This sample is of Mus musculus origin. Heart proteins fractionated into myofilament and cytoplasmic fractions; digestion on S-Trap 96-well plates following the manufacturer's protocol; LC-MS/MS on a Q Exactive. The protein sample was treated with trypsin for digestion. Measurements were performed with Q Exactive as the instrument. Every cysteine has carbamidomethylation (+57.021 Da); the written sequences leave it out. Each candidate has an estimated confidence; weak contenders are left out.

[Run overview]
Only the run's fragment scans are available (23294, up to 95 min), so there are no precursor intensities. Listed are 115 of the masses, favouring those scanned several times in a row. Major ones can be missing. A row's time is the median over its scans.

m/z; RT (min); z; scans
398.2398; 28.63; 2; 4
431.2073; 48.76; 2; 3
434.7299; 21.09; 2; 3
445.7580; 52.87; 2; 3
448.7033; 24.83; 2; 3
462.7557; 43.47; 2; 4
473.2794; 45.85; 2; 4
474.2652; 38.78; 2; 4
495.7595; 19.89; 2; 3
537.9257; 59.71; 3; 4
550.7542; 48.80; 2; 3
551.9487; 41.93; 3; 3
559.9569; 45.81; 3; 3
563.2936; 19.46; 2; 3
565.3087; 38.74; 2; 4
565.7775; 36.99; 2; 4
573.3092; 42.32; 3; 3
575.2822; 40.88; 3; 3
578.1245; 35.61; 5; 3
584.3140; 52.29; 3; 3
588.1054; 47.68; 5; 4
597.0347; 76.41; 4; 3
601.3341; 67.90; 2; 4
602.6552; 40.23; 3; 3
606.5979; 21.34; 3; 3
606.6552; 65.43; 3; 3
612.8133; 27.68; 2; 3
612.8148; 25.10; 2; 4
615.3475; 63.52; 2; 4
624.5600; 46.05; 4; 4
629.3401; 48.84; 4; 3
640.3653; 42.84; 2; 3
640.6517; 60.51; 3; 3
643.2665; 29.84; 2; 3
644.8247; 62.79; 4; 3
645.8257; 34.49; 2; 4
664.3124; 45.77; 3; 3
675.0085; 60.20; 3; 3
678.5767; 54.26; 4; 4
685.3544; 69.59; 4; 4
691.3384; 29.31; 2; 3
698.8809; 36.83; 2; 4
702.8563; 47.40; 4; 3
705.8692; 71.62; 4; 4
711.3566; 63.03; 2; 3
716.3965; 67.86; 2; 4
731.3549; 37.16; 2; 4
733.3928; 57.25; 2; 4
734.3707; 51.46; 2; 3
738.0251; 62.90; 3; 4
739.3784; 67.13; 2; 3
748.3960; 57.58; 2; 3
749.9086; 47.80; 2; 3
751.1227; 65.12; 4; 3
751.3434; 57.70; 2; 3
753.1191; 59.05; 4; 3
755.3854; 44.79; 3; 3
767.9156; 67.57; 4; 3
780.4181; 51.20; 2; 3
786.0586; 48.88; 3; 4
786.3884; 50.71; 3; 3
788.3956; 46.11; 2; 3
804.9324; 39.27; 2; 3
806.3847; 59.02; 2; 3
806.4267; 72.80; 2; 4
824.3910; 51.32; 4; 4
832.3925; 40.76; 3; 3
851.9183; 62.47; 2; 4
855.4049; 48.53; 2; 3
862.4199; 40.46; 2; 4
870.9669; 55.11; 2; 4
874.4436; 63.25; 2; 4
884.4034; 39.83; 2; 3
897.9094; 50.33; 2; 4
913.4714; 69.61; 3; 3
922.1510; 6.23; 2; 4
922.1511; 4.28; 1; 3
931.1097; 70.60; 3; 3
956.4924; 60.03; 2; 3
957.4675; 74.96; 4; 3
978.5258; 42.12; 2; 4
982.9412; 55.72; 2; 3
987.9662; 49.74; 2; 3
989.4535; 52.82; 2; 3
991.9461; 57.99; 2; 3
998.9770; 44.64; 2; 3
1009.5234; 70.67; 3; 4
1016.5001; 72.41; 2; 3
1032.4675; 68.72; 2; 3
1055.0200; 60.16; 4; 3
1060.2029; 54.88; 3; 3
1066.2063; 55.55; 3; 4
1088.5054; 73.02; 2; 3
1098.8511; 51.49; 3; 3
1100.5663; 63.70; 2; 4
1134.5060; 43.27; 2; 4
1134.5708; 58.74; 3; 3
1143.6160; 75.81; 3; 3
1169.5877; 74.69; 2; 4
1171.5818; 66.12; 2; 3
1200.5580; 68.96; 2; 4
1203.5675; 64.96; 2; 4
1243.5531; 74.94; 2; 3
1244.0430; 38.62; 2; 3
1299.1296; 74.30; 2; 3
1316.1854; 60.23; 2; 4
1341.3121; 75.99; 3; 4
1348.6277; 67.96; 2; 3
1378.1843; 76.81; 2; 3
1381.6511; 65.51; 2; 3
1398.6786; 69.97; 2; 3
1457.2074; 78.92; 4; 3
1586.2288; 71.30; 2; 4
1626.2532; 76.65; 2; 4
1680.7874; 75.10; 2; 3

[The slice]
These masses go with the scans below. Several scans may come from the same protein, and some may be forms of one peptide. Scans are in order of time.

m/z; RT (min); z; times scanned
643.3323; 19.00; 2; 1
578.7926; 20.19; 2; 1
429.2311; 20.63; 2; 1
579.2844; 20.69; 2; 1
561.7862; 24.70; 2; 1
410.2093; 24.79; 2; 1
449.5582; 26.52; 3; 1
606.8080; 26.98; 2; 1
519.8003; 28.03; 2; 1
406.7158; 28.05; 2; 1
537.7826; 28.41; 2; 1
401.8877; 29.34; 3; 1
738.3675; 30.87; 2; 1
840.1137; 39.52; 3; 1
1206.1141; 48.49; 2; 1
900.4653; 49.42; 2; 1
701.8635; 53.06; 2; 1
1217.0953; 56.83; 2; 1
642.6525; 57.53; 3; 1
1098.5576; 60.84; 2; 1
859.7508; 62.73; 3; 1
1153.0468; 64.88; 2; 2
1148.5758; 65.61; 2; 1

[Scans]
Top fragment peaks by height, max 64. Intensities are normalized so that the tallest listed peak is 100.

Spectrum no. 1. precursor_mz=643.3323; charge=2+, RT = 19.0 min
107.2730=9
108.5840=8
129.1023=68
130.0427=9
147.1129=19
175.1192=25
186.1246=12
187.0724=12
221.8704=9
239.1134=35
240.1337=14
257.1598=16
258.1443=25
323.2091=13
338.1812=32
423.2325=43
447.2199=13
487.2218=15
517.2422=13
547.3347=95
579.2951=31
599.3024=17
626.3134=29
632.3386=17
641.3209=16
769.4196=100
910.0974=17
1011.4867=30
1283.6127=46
Call: KGAMEPPKGN[Deamidated]QK 85%; alternatively KGAMEPPKGNQ[Deamidated]K 5%
From: Myomesin-1 (Myom1, Q62234)
What each peak is (top candidate): 129.1023 y1-H2O+ | 147.1129 y1+ | 186.1246 b2+ | 240.1337 b3-NH3+ | 257.1598 b3+ | 258.1443 y2-NH3+ | 323.2091 internal-PPK | 447.2199 y4+ | 517.2422 b5+ | 579.2951 y11++ | 769.4196 y7+ | 1011.4867 b10+

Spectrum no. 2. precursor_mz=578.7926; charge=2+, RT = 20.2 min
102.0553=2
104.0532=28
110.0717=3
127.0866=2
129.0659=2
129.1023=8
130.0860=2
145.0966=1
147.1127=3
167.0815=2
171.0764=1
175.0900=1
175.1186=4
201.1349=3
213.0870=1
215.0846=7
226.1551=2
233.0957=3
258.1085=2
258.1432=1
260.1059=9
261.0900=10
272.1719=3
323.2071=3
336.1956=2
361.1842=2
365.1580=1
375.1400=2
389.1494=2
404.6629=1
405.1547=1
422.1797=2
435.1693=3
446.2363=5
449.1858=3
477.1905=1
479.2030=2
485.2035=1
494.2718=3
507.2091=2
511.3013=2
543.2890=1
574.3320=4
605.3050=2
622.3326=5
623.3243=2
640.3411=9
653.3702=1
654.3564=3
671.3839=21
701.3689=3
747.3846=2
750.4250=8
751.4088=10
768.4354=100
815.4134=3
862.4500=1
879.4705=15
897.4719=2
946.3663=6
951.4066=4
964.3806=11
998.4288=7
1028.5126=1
Call: GAMEPPKGNQK 99%
From: Myomesin-1 (Myom1, Q62234)
What each peak is: 102.0553 Imm-E | 104.0532 Imm-M | 129.0659 b2+ | 129.1023 y1-H2O+ | 130.0860 y1-NH3+ | 147.1127 y1+ | 226.1551 internal-PK | 233.0957 internal-ME-CO | 258.1432 y2-NH3+ | 260.1059 b3+ | 261.0900 internal-ME | 323.2071 internal-PPK | 336.1956 y6++ | 389.1494 b4+ | 446.2363 y4+ | 494.2718 internal-PPKGN | 574.3320 y5+ | 622.3326 internal-PPKGNQ | 654.3564 y6-NH3+ | 671.3839 y6+ | 751.4088 y7-NH3+ | 768.4354 y7+ | 879.4705 y8-H2O+ | 897.4719 y8+ | 1028.5126 y9+

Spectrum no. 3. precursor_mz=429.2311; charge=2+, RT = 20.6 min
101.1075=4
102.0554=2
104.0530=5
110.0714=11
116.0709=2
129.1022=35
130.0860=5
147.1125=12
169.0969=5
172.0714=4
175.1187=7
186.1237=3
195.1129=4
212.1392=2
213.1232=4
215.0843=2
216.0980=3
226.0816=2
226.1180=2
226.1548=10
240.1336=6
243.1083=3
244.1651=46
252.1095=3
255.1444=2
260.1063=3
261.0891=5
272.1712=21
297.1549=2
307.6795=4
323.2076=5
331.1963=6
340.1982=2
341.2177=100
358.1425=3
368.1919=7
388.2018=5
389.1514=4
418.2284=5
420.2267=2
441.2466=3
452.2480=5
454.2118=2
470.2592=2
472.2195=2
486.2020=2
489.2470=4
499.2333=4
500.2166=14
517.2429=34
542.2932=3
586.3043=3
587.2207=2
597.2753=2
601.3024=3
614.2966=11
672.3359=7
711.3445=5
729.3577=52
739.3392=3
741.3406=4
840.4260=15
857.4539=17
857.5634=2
Relative to scan 1, this peptide measures about 428.20 Da lighter. The peaks in common include that scan's b2+, b5+ and y1+. Moved by the same mass: scan 1's y7+ to 341.2177 (y3+ here).
Call: KGAMEPPK 99%
From: Myomesin-1 (Myom1, Q62234)
What each peak is: 101.1075 a1+ | 102.0554 Imm-E | 104.0530 Imm-M | 129.1022 y1-H2O+ | 130.0860 y1-NH3+ | 147.1125 y1+ | 169.0969 b2-NH3+ | 186.1237 b2+ | 195.1129 internal-PP | 226.1548 y2-H2O+ | 240.1336 b3-NH3+ | 244.1651 y2+ | 260.1063 internal-GAM | 261.0891 internal-ME | 323.2076 y3-H2O+ | 341.2177 y3+ | 358.1425 internal-MEP | 388.2018 b4+ | 389.1514 internal-GAME | 420.2267 prec-H2O++ | 452.2480 y4-H2O+ | 470.2592 y4+ | 489.2470 a5+ | 499.2333 b5-H2O+ | 500.2166 b5-NH3+ | 517.2429 b5+ | 586.3043 a6+ | 597.2753 b6-NH3+ | 601.3024 y5+ | 614.2966 b6+ | 672.3359 y6+ | 711.3445 b7+ | 729.3577 y7+ | 857.4539 prec+

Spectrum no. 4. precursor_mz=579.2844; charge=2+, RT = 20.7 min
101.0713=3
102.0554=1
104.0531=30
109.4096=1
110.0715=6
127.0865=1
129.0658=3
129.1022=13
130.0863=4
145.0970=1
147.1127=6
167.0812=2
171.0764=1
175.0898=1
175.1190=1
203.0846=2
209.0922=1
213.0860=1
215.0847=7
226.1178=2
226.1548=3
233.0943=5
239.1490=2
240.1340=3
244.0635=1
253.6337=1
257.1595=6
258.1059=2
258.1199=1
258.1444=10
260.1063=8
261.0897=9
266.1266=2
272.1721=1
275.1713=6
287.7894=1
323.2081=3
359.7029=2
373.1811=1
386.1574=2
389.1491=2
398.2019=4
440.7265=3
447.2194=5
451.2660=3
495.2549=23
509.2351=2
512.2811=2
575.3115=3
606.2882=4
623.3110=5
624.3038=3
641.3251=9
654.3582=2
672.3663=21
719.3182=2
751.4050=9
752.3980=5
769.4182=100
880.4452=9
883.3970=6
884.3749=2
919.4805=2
Relative to scan 2, the neutral mass is about 0.98 Da heavier. Recurring here: that scan's b2+, b3+, b4+ and y1+. Moved by the same mass: scan 2's y4+ to 447.2194, y5+ to 575.3115, y6+ to 672.3663, y7+ to 769.4182.
Call: GAMEPPKGN[Deamidated]QK 99%
From: Myomesin-1 (Myom1, Q62234)
What each peak is: 101.0713 a2+ | 102.0554 Imm-E | 104.0531 Imm-M | 129.0658 b2+ | 129.1022 y1-H2O+ | 130.0863 y1-NH3+ | 147.1127 y1+ | 175.0898 internal-AM-CO | 203.0846 internal-AM | 226.1548 internal-PK | 233.0943 internal-ME-CO | 257.1595 y2-H2O+ | 258.1444 y2-NH3+ | 260.1063 b3+ | 261.0897 internal-ME | 275.1713 y2+ | 323.2081 internal-PPK | 389.1491 b4+ | 398.2019 internal-PKGN[Deamidated] | 440.7265 y8-H2O++ | 447.2194 y4+ | 495.2549 internal-PPKGN[Deamidated] | 575.3115 y5+ | 623.3110 internal-PPKGN[Deamidated]Q | 672.3663 y6+ | 752.3980 y7-NH3+ | 769.4182 y7+ | 880.4452 y8-H2O+ | 883.3970 b9+

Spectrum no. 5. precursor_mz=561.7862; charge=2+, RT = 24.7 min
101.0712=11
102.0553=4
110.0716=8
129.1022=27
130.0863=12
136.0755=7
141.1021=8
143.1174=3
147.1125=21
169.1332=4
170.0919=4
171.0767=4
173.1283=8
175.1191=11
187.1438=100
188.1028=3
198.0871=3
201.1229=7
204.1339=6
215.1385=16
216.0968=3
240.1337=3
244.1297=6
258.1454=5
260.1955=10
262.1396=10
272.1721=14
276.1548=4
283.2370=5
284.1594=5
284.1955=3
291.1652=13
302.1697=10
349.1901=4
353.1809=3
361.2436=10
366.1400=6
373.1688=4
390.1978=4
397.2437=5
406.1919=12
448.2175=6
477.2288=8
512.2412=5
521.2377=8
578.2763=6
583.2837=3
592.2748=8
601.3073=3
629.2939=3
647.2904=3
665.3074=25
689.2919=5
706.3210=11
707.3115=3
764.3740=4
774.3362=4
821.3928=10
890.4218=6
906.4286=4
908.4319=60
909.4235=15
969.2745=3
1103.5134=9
Call: TISGVSTADSGK 99%
From: Myomesin-1 (Myom1, Q62234)
What each peak is: 129.1022 y1-H2O+ | 130.0863 y1-NH3+ | 147.1125 y1+ | 173.1283 internal-IS-CO | 187.1438 a2+ | 201.1229 internal-IS | 204.1339 y2+ | 215.1385 b2+ | 240.1337 internal-ISG-H2O | 244.1297 internal-SGV | 258.1454 internal-ISG | 284.1594 b3-H2O+ | 291.1652 y3+ | 302.1697 b3+ | 406.1919 y4+ | 477.2288 y5+ | 578.2763 y6+ | 665.3074 y7+ | 764.3740 y8+ | 821.3928 y9+ | 890.4218 y10-H2O+ | 908.4319 y10+

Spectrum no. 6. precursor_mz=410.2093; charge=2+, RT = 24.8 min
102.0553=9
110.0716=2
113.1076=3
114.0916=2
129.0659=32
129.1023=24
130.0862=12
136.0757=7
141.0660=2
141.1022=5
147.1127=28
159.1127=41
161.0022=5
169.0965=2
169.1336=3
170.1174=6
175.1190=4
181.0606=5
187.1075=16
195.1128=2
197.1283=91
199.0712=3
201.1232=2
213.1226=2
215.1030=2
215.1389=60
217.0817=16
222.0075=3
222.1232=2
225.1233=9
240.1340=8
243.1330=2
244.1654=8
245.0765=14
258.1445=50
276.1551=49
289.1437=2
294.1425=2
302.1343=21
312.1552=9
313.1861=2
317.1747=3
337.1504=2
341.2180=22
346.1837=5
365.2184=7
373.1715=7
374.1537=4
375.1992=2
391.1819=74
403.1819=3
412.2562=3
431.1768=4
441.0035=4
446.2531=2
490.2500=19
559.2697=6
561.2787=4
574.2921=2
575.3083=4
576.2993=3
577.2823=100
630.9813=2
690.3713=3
Call: EISVDEK 99%
From: Myomesin-1 (Myom1, Q62234)
What each peak is: 102.0553 a1+ | 129.1023 y1-H2O+ | 130.0862 y1-NH3+ | 147.1127 y1+ | 159.1127 internal-SV-CO | 169.0965 internal-SV-H2O | 187.1075 internal-SV | 201.1232 internal-IS | 215.1030 internal-VD | 215.1389 a2+ | 217.0817 internal-DE-CO | 225.1233 b2-H2O+ | 243.1330 b2+ | 245.0765 internal-DE | 258.1445 y2-H2O+ | 276.1551 y2+ | 289.1437 y5++ | 302.1343 internal-SVD | 312.1552 b3-H2O+ | 373.1715 y3-H2O+ | 374.1537 y3-NH3+ | 391.1819 y3+ | 431.1768 internal-SVDE | 490.2500 y4+ | 559.2697 y5-H2O+ | 577.2823 y5+ | 690.3713 y6+

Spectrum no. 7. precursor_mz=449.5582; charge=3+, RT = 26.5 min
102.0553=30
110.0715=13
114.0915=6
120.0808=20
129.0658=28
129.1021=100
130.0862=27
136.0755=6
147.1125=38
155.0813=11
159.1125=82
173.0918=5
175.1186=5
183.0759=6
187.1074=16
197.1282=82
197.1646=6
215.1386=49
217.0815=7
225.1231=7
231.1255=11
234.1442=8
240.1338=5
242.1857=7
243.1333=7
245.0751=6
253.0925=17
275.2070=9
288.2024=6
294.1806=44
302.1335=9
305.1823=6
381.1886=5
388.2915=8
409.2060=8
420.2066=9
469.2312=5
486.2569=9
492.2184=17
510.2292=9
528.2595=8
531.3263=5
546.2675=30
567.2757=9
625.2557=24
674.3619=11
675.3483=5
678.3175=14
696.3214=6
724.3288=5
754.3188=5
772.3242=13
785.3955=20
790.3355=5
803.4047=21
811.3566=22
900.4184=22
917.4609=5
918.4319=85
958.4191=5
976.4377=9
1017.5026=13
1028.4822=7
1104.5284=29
Against scan 6, this peptide measures about 527.25 Da heavier. The peaks in common include that scan's b2+ and y1+. Shifted by that mass: scan 6's y2+ to 803.4047 (y6+ here), y3+ to 918.4319 (y7+ here), y4+ to 1017.5026 (y8+ here), y5+ to 1104.5284 (y9+ here).
Call: EISVDEKHDFK 99%
From: Myomesin-1 (Myom1, Q62234)
What each peak is: 102.0553 a1+ | 110.0715 Imm-H | 120.0808 Imm-F | 129.1021 y1-H2O+ | 130.0862 y1-NH3+ | 147.1125 y1+ | 159.1125 internal-SV-CO | 187.1074 internal-SV | 215.1386 a2+ | 217.0815 internal-DE-CO | 225.1231 b2-H2O+ | 243.1333 b2+ | 245.0751 internal-DE | 253.0925 internal-HD | 294.1806 y2+ | 302.1335 internal-SVD | 381.1886 internal-KHD | 409.2060 y3+ | 510.2292 internal-DEKH | 528.2595 y4-H2O+ | 546.2675 y4+ | 674.3619 y5+ | 785.3955 y6-H2O+ | 803.4047 y6+ | 900.4184 y7-H2O+ | 918.4319 y7+ | 1017.5026 y8+ | 1104.5284 y9+

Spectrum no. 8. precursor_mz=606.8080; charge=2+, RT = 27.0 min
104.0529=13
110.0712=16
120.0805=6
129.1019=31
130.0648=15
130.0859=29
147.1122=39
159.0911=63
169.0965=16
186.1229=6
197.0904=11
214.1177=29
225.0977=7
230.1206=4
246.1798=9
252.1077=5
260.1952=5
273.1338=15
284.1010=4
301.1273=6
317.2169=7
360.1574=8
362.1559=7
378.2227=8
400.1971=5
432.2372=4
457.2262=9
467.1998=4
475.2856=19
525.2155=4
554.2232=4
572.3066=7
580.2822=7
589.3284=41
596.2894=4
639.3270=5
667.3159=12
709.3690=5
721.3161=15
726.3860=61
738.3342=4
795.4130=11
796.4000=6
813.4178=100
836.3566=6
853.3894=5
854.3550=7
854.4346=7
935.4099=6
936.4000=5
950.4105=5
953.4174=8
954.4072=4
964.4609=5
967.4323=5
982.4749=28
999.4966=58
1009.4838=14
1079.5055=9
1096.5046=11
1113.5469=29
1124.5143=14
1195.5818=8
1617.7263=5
Call: VNWSHNGTGIK 99%
From: Myomesin-1 (Myom1, Q62234)
What each peak is: 110.0712 Imm-H | 129.1019 y1-H2O+ | 130.0859 y1-NH3+ | 147.1122 y1+ | 159.0911 Imm-W | 186.1229 a2+ | 197.0904 b2-NH3+ | 214.1177 b2+ | 225.0977 internal-SH | 252.1077 internal-HN | 260.1952 y2+ | 273.1338 internal-NW-CO | 301.1273 internal-NW | 317.2169 y3+ | 400.1971 b3+ | 475.2856 y5+ | 525.2155 internal-NWSH | 572.3066 y6-NH3+ | 589.3284 y6+ | 726.3860 y7+ | 738.3342 b6+ | 795.4130 y8-H2O+ | 813.4178 y8+ | 935.4099 b9-H2O+ | 936.4000 b9-NH3+ | 953.4174 b9+ | 982.4749 y9-NH3+ | 999.4966 y9+ | 1096.5046 y10-NH3+ | 1113.5469 y10+

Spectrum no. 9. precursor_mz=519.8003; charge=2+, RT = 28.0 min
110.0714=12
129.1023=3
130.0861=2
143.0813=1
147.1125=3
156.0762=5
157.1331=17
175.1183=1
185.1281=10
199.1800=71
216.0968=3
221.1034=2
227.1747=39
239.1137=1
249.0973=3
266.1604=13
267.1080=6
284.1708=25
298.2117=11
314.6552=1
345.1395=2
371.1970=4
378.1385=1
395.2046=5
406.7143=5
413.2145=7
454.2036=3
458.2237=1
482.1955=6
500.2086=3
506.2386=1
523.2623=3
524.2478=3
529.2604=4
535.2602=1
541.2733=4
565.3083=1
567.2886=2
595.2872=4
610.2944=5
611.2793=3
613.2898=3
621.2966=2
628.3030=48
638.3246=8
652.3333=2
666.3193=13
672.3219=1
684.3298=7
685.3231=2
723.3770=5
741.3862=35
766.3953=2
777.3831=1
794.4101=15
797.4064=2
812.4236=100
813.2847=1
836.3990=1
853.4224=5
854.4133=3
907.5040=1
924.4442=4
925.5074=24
Call: LLALSQEHK 99%
From: Myomesin-1 (Myom1, Q62234)
What each peak is: 110.0714 Imm-H | 129.1023 y1-H2O+ | 130.0861 y1-NH3+ | 147.1125 y1+ | 157.1331 internal-LA-CO | 185.1281 internal-LA | 199.1800 a2+ | 216.0968 internal-SQ | 227.1747 b2+ | 239.1137 internal-EH-CO | 249.0973 internal-EH-H2O | 266.1604 y2-H2O+ | 267.1080 internal-EH | 284.1708 y2+ | 298.2117 b3+ | 314.6552 y5++ | 345.1395 internal-SQE | 371.1970 y6++ | 395.2046 y3-H2O+ | 406.7143 y7++ | 413.2145 y3+ | 458.2237 internal-LSQE | 482.1955 internal-SQEH | 523.2623 y4-H2O+ | 524.2478 y4-NH3+ | 541.2733 y4+ | 610.2944 y5-H2O+ | 611.2793 y5-NH3+ | 628.3030 y5+ | 723.3770 y6-H2O+ | 741.3862 y6+ | 794.4101 y7-H2O+ | 812.4236 y7+ | 907.5040 y8-H2O+ | 925.5074 y8+

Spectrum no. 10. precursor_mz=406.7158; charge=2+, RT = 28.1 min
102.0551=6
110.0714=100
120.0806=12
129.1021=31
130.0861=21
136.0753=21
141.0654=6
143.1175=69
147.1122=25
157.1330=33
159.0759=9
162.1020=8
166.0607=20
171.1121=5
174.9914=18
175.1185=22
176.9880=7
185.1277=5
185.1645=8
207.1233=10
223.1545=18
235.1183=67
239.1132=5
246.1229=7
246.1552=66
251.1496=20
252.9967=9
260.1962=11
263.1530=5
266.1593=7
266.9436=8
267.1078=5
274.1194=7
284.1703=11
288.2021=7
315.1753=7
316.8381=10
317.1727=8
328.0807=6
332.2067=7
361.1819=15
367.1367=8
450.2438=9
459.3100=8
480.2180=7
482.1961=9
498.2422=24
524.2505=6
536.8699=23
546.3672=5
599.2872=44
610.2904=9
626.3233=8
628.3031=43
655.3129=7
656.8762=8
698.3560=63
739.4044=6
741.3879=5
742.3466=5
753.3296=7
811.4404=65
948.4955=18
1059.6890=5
Compared with scan 9, the neutral mass is about 226.17 Da lighter. Recurring here: that scan's y1+, y2+, y5+ and y6+.
Call: ALSQEHK 70%
From: Myomesin-1 (Myom1, Q62234), if the peptide is right
What each peak is: 102.0551 Imm-E | 110.0714 Imm-H | 129.1021 y1-H2O+ | 130.0861 y1-NH3+ | 147.1122 y1+ | 157.1330 a2+ | 185.1277 b2+ | 266.1593 y2-H2O+ | 284.1703 y2+ | 482.1961 internal-SQEH | 610.2904 y5-H2O+ | 628.3031 y5+ | 741.3879 y6+

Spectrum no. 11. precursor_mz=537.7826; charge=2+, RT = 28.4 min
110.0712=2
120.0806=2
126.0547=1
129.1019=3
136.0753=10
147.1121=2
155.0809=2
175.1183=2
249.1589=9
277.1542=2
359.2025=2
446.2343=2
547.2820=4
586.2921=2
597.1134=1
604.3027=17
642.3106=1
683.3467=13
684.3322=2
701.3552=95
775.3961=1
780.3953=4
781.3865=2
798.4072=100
Call: LYPPGTSPSR 99%
From: non-specific serine/threonine protein kinase (Obscn, E9QQ96)
What each peak is: 136.0753 Imm-Y | 155.0809 internal-PG | 175.1183 y1+ | 249.1589 a2+ | 277.1542 b2+ | 359.2025 y3+ | 446.2343 y4+ | 547.2820 y5+ | 586.2921 y6-H2O+ | 604.3027 y6+ | 683.3467 y7-H2O+ | 684.3322 y7-NH3+ | 701.3552 y7+ | 780.3953 y8-H2O+ | 781.3865 y8-NH3+ | 798.4072 y8+

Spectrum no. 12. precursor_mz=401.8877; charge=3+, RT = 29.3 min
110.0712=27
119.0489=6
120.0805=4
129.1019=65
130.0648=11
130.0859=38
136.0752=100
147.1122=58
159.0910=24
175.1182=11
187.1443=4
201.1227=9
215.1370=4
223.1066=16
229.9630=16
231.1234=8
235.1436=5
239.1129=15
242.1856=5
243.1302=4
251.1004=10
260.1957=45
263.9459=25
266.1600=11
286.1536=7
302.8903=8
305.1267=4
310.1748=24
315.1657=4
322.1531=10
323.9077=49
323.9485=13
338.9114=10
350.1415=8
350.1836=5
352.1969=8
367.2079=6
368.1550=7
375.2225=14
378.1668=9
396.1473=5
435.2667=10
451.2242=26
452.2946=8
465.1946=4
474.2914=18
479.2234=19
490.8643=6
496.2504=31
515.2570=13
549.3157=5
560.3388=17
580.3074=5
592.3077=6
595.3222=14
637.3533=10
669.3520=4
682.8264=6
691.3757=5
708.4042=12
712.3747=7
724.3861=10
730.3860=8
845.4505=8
Call: KETHIVWYK 99%
From: Myomesin-1 (Myom1, Q62234)
What each peak is: 110.0712 Imm-H | 129.1019 y1-H2O+ | 130.0859 y1-NH3+ | 136.0752 Imm-Y | 147.1122 y1+ | 159.0910 Imm-W | 310.1748 y2+ | 352.1969 internal-THI | 368.1550 internal-ETH | 479.2234 b4-NH3+ | 496.2504 b4+ | 592.3077 b5-NH3+ | 595.3222 y4+ | 691.3757 b6-NH3+ | 708.4042 b6+
Probable second peptide in the scan: KHTLSYVDIK/3 at m/z 401.89, with 260.1957 y2+ | 266.1600 b2+ | 367.2079 b3+ | 375.2225 y3+ | 474.2914 y4+ | 637.3533 y5+ | 724.3861 y6+ | 730.3860 b6+

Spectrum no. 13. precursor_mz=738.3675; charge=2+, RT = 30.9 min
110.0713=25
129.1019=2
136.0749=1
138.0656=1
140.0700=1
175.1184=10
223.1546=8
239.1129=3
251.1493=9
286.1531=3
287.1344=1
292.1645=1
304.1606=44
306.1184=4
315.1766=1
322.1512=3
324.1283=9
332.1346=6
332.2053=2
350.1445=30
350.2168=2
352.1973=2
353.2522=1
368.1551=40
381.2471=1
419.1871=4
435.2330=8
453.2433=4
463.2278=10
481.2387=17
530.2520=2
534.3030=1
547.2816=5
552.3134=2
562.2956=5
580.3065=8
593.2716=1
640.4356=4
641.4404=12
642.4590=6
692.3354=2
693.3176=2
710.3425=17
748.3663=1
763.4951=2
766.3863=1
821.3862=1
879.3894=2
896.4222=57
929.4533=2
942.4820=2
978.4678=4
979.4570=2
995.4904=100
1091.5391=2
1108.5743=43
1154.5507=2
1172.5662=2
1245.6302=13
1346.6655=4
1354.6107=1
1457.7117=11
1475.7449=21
Call: ETHIVWYKDER 99%
From: Myomesin-1 (Myom1, Q62234)
What each peak is: 110.0713 Imm-H | 136.0749 Imm-Y | 175.1184 y1+ | 223.1546 internal-HI-CO | 239.1129 internal-TH | 251.1493 internal-HI | 286.1531 y2-H2O+ | 287.1344 y2-NH3+ | 292.1645 internal-YK | 304.1606 y2+ | 350.1445 b3-H2O+ | 350.2168 internal-HIV | 352.1973 internal-THI | 368.1551 b3+ | 419.1871 y3+ | 453.2433 a4+ | 463.2278 b4-H2O+ | 481.2387 b4+ | 530.2520 y4-NH3+ | 547.2816 y4+ | 552.3134 a5+ | 562.2956 b5-H2O+ | 580.3065 b5+ | 593.2716 internal-WYKD | 692.3354 y5-H2O+ | 693.3176 y5-NH3+ | 710.3425 y5+ | 766.3863 b6+ | 879.3894 y6-NH3+ | 896.4222 y6+ | 929.4533 b7+ | 978.4678 y7-NH3+ | 995.4904 y7+ | 1091.5391 y8-NH3+ | 1108.5743 y8+ | 1154.5507 b9-H2O+ | 1172.5662 b9+ | 1245.6302 y9+

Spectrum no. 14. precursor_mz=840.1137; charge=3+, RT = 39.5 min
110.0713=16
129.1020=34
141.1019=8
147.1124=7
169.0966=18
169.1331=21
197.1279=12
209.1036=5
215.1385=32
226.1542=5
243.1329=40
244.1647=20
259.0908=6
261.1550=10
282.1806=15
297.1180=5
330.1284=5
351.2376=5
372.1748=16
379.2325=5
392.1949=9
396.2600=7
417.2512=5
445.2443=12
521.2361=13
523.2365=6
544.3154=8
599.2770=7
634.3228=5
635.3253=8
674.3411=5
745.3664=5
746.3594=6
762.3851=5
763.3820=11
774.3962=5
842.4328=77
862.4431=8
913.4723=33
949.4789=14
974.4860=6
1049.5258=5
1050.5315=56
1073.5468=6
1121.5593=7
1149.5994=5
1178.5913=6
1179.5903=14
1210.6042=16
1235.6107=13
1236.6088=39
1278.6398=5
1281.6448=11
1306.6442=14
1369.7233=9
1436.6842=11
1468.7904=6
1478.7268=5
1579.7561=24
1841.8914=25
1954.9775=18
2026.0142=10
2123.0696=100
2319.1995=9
Call: KAPVPALYVTEAEVHAPASQSQPK 99%
From: non-specific serine/threonine protein kinase (Obscn, E9QQ96)
What each peak is: 110.0713 Imm-H | 129.1020 y1-H2O+ | 141.1019 internal-AP-CO | 147.1124 y1+ | 169.0966 internal-AP | 169.1331 internal-PV-CO | 197.1279 internal-PV | 209.1036 internal-HA | 226.1542 y2-H2O+ | 244.1647 y2+ | 282.1806 internal-PAL | 330.1284 internal-EAE | 379.2325 b4-NH3+ | 396.2600 b4+ | 445.2443 internal-PALY | 599.2770 internal-PASQSQ | 674.3411 y6+ | 842.4328 y8+ | 913.4723 y9+ | 1050.5315 y10+ | 1149.5994 y11+ | 1278.6398 y12+ | 1369.7233 b13+ | 1468.7904 b14+ | 1478.7268 y14+ | 1579.7561 y15+ | 1841.8914 y17+ | 1954.9775 y18+ | 2026.0142 y19+ | 2123.0696 y20+ | 2319.1995 y22+
Probable second peptide in the scan: LEEAGGATSVQIEMNK/2 at m/z 838.91, with 243.1329 b2+ | 261.1550 y2+ | 372.1748 b3+ | 392.1949 y3+ | 521.2361 y4+ | 634.3228 y5+ | 1049.5258 y9+

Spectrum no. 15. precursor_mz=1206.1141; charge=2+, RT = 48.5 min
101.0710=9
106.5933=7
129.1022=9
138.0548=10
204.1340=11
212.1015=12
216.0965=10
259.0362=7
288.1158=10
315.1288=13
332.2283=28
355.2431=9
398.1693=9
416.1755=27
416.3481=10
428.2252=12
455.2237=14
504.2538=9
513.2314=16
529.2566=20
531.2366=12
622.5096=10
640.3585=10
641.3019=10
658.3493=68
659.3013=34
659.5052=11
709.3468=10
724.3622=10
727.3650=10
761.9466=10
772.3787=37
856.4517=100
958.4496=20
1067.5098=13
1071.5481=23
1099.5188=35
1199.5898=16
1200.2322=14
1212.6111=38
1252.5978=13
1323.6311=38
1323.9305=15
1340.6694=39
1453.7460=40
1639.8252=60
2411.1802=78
Call: SGVTGEQIWLQINEPTPNDKGK 99%
From: Myomesin-1 (Myom1, Q62234)
What each peak is: 101.0710 Imm-Q | 129.1022 y1-H2O+ | 204.1340 y2+ | 212.1015 internal-PN | 288.1158 internal-TGE | 315.1288 internal-GEQ | 332.2283 y3+ | 416.1755 internal-TGEQ | 428.2252 internal-QIW | 455.2237 internal-PNDK | 513.2314 b6-H2O+ | 531.2366 b6+ | 658.3493 y6+ | 659.3013 b7+ | 772.3787 b8+ | 856.4517 y8+ | 958.4496 b9+ | 1071.5481 b10+ | 1099.5188 y10+ | 1199.5898 b11+ | 1212.6111 y11+ | 1323.6311 y12-NH3+ | 1340.6694 y12+ | 1453.7460 y13+ | 1639.8252 y14+

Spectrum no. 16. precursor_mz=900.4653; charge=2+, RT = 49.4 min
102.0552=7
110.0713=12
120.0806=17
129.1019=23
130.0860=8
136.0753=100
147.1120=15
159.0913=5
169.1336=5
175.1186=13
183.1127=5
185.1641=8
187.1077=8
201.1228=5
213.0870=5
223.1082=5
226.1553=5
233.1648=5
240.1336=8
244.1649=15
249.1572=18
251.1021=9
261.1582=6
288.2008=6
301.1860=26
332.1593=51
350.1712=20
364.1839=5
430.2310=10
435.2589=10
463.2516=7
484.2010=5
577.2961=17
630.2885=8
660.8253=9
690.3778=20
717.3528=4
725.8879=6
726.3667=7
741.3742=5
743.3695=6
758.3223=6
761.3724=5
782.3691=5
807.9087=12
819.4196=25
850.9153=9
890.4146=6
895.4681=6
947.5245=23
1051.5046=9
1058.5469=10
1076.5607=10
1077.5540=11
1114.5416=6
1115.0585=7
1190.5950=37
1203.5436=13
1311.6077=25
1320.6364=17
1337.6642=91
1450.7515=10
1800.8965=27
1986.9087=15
Call: VSYIFNEKEIFEGPK 99%
From: Myomesin-1 (Myom1, Q62234)
What each peak is: 102.0552 Imm-E | 120.0806 Imm-F | 129.1019 y1-H2O+ | 130.0860 y1-NH3+ | 136.0753 Imm-Y | 147.1120 y1+ | 187.1077 b2+ | 223.1082 internal-SY-CO | 226.1553 y2-H2O+ | 233.1648 internal-IF-CO | 244.1649 y2+ | 251.1021 internal-SY | 261.1582 internal-IF | 301.1860 y3+ | 332.1593 b3-H2O+ | 350.1712 b3+ | 364.1839 internal-SYI | 430.2310 y4+ | 435.2589 a4+ | 463.2516 b4+ | 577.2961 y5+ | 660.8253 y11-NH3++ | 690.3778 y6+ | 725.8879 y12++ | 741.3742 b12-H2O++ | 819.4196 y7+ | 850.9153 y14++ | 947.5245 y8+ | 1058.5469 y9-H2O+ | 1076.5607 y9+ | 1190.5950 y10+ | 1320.6364 y11-NH3+ | 1337.6642 y11+ | 1450.7515 y12+

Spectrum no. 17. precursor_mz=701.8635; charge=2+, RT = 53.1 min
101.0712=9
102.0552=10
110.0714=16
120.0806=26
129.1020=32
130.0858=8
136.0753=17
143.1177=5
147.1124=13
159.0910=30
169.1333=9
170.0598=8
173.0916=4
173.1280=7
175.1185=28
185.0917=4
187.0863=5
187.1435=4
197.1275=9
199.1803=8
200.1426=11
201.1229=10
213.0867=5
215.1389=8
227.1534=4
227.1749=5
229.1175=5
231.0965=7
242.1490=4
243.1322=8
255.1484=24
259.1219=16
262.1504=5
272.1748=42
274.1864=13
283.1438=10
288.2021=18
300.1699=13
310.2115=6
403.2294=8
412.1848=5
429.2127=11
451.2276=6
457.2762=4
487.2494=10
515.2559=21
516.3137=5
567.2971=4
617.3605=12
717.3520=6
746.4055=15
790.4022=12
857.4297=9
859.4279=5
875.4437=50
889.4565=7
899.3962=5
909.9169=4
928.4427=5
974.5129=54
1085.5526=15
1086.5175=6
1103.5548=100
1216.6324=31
Call: WLEVEETIEVR 99%
From: non-specific serine/threonine protein kinase (Obscn, E9QQ96)
What each peak is: 102.0552 Imm-E | 159.0910 Imm-W | 175.1185 y1+ | 187.1435 internal-TI-CO | 197.1275 internal-TI-H2O | 201.1229 internal-EV-CO | 213.0867 internal-ET-H2O | 215.1389 internal-TI | 229.1175 internal-EV | 231.0965 internal-ET | 243.1322 internal-LE | 272.1748 a2+ | 274.1864 y2+ | 300.1699 b2+ | 403.2294 y3+ | 429.2127 b3+ | 516.3137 y4+ | 617.3605 y5+ | 746.4055 y6+ | 857.4297 y7-H2O+ | 875.4437 y7+ | 974.5129 y8+ | 1085.5526 y9-H2O+ | 1103.5548 y9+ | 1216.6324 y10+

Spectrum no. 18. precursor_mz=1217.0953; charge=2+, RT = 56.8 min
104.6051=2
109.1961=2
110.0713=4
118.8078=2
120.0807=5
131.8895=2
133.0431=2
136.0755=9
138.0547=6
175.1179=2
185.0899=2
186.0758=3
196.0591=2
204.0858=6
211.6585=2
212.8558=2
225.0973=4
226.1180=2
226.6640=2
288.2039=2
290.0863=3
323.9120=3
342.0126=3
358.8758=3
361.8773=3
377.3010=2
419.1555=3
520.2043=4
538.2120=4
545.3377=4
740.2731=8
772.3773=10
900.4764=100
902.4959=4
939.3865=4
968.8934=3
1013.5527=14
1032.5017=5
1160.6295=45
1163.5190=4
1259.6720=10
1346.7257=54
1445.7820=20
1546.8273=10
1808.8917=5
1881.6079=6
Call: YGSETSDFTVSVFIPEEELRK 90%
From: Myomesin-1 (Myom1, Q62234)
What each peak is: 120.0807 Imm-F | 136.0755 Imm-Y | 419.1555 b4-H2O+ | 520.2043 b5-H2O+ | 538.2120 b5+ | 545.3377 y4+ | 740.2731 b7+ | 900.4764 y7+ | 1013.5527 y8+ | 1160.6295 y9+ | 1346.7257 y11+ | 1445.7820 y12+ | 1546.8273 y13+

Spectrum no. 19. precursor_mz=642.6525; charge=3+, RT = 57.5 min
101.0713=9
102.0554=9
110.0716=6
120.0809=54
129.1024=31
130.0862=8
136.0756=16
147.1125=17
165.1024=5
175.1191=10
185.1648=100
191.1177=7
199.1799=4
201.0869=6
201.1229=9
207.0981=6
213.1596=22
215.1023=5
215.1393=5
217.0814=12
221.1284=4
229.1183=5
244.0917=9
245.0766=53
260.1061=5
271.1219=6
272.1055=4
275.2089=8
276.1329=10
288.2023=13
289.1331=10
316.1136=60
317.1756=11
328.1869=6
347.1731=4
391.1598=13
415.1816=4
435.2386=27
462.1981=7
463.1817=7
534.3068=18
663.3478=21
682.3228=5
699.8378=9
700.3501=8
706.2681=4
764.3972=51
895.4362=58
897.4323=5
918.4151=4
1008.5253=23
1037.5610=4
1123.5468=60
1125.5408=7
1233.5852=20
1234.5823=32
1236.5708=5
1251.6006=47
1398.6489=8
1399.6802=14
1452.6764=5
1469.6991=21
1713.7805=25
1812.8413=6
Call: LVDEAFQDLMTEVCKK 99%
From: Myomesin-1 (Myom1, Q62234)
What each peak is: 101.0713 Imm-Q | 102.0554 Imm-E | 120.0809 Imm-F | 129.1024 y1-H2O+ | 130.0862 y1-NH3+ | 147.1125 y1+ | 185.1648 a2+ | 201.0869 internal-EA | 201.1229 internal-DL-CO | 213.1596 b2+ | 215.1023 internal-VD | 217.0814 internal-DE-CO | 229.1183 internal-DL | 244.0917 internal-QD | 245.0766 internal-DE | 260.1061 internal-VC | 275.2089 y2+ | 276.1329 internal-FQ | 289.1331 internal-CK | 316.1136 internal-DEA | 328.1869 b3+ | 347.1731 internal-AFQ | 391.1598 internal-FQD | 415.1816 internal-VDEA | 435.2386 y3+ | 462.1981 internal-AFQD | 463.1817 internal-DEAF | 534.3068 y4+ | 663.3478 y5+ | 699.8378 y11++ | 764.3972 y6+ | 895.4362 y7+ | 918.4151 b8+ | 1008.5253 y8+ | 1123.5468 y9+ | 1233.5852 y10-H2O+ | 1234.5823 y10-NH3+ | 1251.6006 y10+ | 1452.6764 y12-NH3+ | 1469.6991 y12+ | 1713.7805 y14+ | 1812.8413 y15+

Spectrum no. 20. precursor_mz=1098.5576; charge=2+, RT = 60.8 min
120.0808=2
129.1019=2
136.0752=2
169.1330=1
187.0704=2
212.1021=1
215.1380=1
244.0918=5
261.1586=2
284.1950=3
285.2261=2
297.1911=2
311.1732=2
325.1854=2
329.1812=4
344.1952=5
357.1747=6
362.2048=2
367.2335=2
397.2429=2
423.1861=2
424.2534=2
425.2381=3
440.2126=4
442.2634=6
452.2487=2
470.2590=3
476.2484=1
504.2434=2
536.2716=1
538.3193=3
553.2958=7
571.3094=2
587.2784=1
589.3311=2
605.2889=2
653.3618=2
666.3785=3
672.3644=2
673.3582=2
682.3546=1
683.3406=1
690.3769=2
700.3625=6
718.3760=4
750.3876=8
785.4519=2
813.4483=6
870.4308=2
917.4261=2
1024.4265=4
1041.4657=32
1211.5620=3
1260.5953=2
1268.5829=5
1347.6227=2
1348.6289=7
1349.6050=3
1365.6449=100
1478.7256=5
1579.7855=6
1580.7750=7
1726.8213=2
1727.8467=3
Call: GEGILFTLPGGIPGRDPNANNS 90%
From: non-specific serine/threonine protein kinase (Obscn, E9QQ96)
What each peak is: 120.0808 Imm-F | 187.0704 b2+ | 212.1021 internal-PN | 215.1380 internal-TL | 244.0918 b3+ | 261.1586 internal-LF | 284.1950 internal-GIL | 325.1854 internal-LPGG | 329.1812 a4+ | 344.1952 internal-LFT-H2O | 357.1747 b4+ | 362.2048 internal-LFT | 442.2634 a5+ | 452.2487 b5-H2O+ | 470.2590 b5+ | 690.3769 a7+ | 700.3625 b7-H2O+ | 718.3760 b7+ | 813.4483 b8-H2O+ | 1041.4657 y10+ | 1211.5620 y12+ | 1268.5829 y13+ | 1347.6227 y14-H2O+ | 1348.6289 y14-NH3+ | 1365.6449 y14+ | 1478.7256 y15+ | 1579.7855 y16+

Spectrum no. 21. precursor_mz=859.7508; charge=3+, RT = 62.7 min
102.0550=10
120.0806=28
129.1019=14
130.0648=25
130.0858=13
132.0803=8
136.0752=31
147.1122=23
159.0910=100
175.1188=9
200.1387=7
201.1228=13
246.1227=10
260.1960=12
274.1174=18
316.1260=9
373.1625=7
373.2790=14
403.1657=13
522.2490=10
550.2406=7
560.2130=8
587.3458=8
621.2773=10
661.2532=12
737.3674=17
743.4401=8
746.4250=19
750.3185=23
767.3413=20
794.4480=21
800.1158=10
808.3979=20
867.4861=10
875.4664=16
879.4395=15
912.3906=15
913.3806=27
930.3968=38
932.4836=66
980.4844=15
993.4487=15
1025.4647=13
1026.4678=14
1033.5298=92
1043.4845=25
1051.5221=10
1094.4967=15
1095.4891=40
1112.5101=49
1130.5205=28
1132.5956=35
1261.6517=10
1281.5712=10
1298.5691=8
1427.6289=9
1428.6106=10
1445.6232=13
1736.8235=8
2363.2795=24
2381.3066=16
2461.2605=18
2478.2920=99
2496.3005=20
Call: QGPHFAEYLSWEVTGECNVLLK 99%
From: Myomesin-1 (Myom1, Q62234)
What each peak is: 102.0550 Imm-E | 120.0806 Imm-F | 129.1019 y1-H2O+ | 130.0858 y1-NH3+ | 136.0752 Imm-Y | 147.1122 y1+ | 159.0910 Imm-W | 201.1228 internal-LS | 246.1227 internal-SW-CO | 260.1960 y2+ | 274.1174 internal-SW | 316.1260 internal-WE | 373.2790 y3+ | 403.1657 b4-NH3+ | 522.2490 b9++ | 550.2406 b5-NH3+ | 621.2773 b6-NH3+ | 746.4250 y6+ | 750.3185 b7-NH3+ | 767.3413 b7+ | 875.4664 y7+ | 912.3906 b8-H2O+ | 913.3806 b8-NH3+ | 930.3968 b8+ | 932.4836 y8+ | 1026.4678 b9-NH3+ | 1033.5298 y9+ | 1043.4845 b9+ | 1112.5101 b10-H2O+ | 1130.5205 b10+ | 1132.5956 y10+ | 1261.6517 y11+ | 1427.6289 b12-H2O+ | 1428.6106 b12-NH3+

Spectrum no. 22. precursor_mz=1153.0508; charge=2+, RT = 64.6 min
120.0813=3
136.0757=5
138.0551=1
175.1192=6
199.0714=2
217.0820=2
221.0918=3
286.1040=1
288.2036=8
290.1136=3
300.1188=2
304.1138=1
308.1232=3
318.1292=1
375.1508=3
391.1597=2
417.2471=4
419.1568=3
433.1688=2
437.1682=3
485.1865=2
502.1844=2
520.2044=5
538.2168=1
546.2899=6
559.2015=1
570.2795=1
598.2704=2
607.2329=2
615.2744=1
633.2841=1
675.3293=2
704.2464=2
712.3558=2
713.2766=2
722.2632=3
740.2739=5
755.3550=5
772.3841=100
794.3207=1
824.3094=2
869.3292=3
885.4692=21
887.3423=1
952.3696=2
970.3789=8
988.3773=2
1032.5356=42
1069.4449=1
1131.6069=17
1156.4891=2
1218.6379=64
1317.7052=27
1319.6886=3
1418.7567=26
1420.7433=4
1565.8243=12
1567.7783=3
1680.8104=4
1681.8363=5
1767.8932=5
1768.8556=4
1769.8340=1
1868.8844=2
Against scan 18, this peptide measures about 128.09 Da lighter. Recurring here: scan 18's b5+ and b7+. Moved by the same mass: that scan's y4+ to 417.2471 (y3+ here), y7+ to 772.3841 (y6+ here), y8+ to 885.4692 (y7+ here), y9+ to 1032.5356 (y8+ here), y11+ to 1218.6379 (y10+ here).
Call: YGSETSDFTVSVFIPEEELR 99%
From: Myomesin-1 (Myom1, Q62234)
What each peak is: 120.0813 Imm-F | 136.0757 Imm-Y | 175.1192 y1+ | 199.0714 internal-SE-H2O | 217.0820 internal-SE | 221.0918 b2+ | 286.1040 internal-TSD-H2O | 288.2036 y2+ | 290.1136 b3-H2O+ | 300.1188 internal-SET-H2O | 304.1138 internal-TSD | 308.1232 b3+ | 318.1292 internal-SET | 375.1508 internal-GSET | 417.2471 y3+ | 419.1568 b4-H2O+ | 437.1682 b4+ | 485.1865 internal-PEEE | 520.2044 b5-H2O+ | 538.2168 b5+ | 546.2899 y4+ | 598.2704 internal-PEEEL | 607.2329 b6-H2O+ | 675.3293 y5+ | 722.2632 b7-H2O+ | 740.2739 b7+ | 755.3550 y6-NH3+ | 772.3841 y6+ | 869.3292 b8-H2O+ | 885.4692 y7+ | 887.3423 b8+ | 970.3789 b9-H2O+ | 1032.5356 y8+ | 1069.4449 b10-H2O+ | 1131.6069 y9+ | 1156.4891 b11-H2O+ | 1218.6379 y10+ | 1317.7052 y11+ | 1418.7567 y12+ | 1565.8243 y13+ | 1767.8932 y15+

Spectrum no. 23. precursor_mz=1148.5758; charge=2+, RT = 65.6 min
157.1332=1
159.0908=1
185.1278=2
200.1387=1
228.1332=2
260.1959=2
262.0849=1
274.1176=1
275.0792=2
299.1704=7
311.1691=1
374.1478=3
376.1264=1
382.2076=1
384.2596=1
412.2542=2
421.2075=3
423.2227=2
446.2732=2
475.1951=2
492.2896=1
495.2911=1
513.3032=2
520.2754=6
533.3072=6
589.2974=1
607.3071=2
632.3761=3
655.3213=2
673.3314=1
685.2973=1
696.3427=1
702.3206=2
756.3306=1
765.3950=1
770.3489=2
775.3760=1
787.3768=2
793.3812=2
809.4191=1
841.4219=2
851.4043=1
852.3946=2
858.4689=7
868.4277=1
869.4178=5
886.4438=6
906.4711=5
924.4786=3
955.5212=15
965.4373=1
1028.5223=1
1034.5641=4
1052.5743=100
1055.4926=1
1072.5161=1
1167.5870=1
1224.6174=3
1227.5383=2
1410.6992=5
Call: ALNLTCNVWGDPPPEVSWLK 99%
From: Myomesin-1 (Myom1, Q62234)
What each peak is: 157.1332 a2+ | 159.0908 Imm-W | 185.1278 b2+ | 200.1387 internal-LN-CO | 228.1332 internal-LN | 260.1959 y2+ | 262.0849 internal-TC | 274.1176 internal-SW | 275.0792 internal-CN | 299.1704 b3+ | 374.1478 internal-CNV | 376.1264 internal-TCN | 384.2596 a4+ | 412.2542 b4+ | 421.2075 internal-PPPE | 423.2227 internal-PPEV | 446.2732 y3+ | 475.1951 internal-TCNV | 495.2911 b5-H2O+ | 513.3032 b5+ | 520.2754 internal-PPPEV | 533.3072 y4+ | 607.3071 internal-PPPEVS | 632.3761 y5+ | 655.3213 b6-H2O+ | 673.3314 b6+ | 770.3489 b7-NH3+ | 787.3768 b7+ | 858.4689 y7+ | 868.4277 b8-H2O+ | 869.4178 b8-NH3+ | 886.4438 b8+ | 955.5212 y8+ | 1034.5641 y9-H2O+ | 1052.5743 y9+ | 1055.4926 b9-NH3+ | 1072.5161 b9+ | 1224.6174 y11+ | 1227.5383 b11-NH3+ | 1410.6992 y12+

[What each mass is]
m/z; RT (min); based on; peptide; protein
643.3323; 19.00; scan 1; KGAMEPPKGN[Deamidated]QK (site uncertain); Myom1
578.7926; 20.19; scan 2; GAMEPPKGNQK; Myom1
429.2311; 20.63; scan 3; KGAMEPPK; Myom1
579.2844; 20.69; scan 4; GAMEPPKGN[Deamidated]QK; Myom1
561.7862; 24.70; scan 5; TISGVSTADSGK; Myom1
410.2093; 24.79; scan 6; EISVDEK; Myom1
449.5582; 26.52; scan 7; EISVDEKHDFK; Myom1
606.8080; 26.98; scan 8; VNWSHNGTGIK; Myom1
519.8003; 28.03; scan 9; LLALSQEHK; Myom1
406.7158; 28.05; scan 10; ALSQEHK (uncertain); Myom1, if the peptide is right
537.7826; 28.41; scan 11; LYPPGTSPSR; Obscn
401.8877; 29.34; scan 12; KETHIVWYK; Myom1
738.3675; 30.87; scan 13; ETHIVWYKDER; Myom1
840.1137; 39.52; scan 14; KAPVPALYVTEAEVHAPASQSQPK; Obscn
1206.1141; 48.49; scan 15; SGVTGEQIWLQINEPTPNDKGK; Myom1
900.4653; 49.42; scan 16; VSYIFNEKEIFEGPK; Myom1
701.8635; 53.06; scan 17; WLEVEETIEVR; Obscn
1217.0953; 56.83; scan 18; YGSETSDFTVSVFIPEEELRK; Myom1
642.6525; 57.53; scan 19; LVDEAFQDLMTEVCKK; Myom1
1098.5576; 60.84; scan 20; GEGILFTLPGGIPGRDPNANNS; Obscn
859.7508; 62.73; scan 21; QGPHFAEYLSWEVTGECNVLLK; Myom1
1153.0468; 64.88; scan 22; YGSETSDFTVSVFIPEEELR; Myom1
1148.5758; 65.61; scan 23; ALNLTCNVWGDPPPEVSWLK; Myom1

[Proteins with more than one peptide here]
- Scans 1, 2, 3, 4, 5, 6, 7, 8, 9, 12, 13, 15, 16, 18, 19, 21, 22 and 23: 17 peptides of Myomesin-1 (Myom1, Q62234). These scans cover residues 1214-1222, 1257-1271, 1338-1359, 1367-1389, 1425-1440, 1472-1482, 1489-1510, 1571-1590, 1614-1625 and 1634-1665 of its 1667 residues. Scan 10 may belong here too.
- Scans 11, 14, 17 and 20: 4 peptides of non-specific serine/threonine protein kinase (Obscn, E9QQ96). These scans cover residues 7161-7170, 7179-7213 and 7232-7253 of its 7496 residues.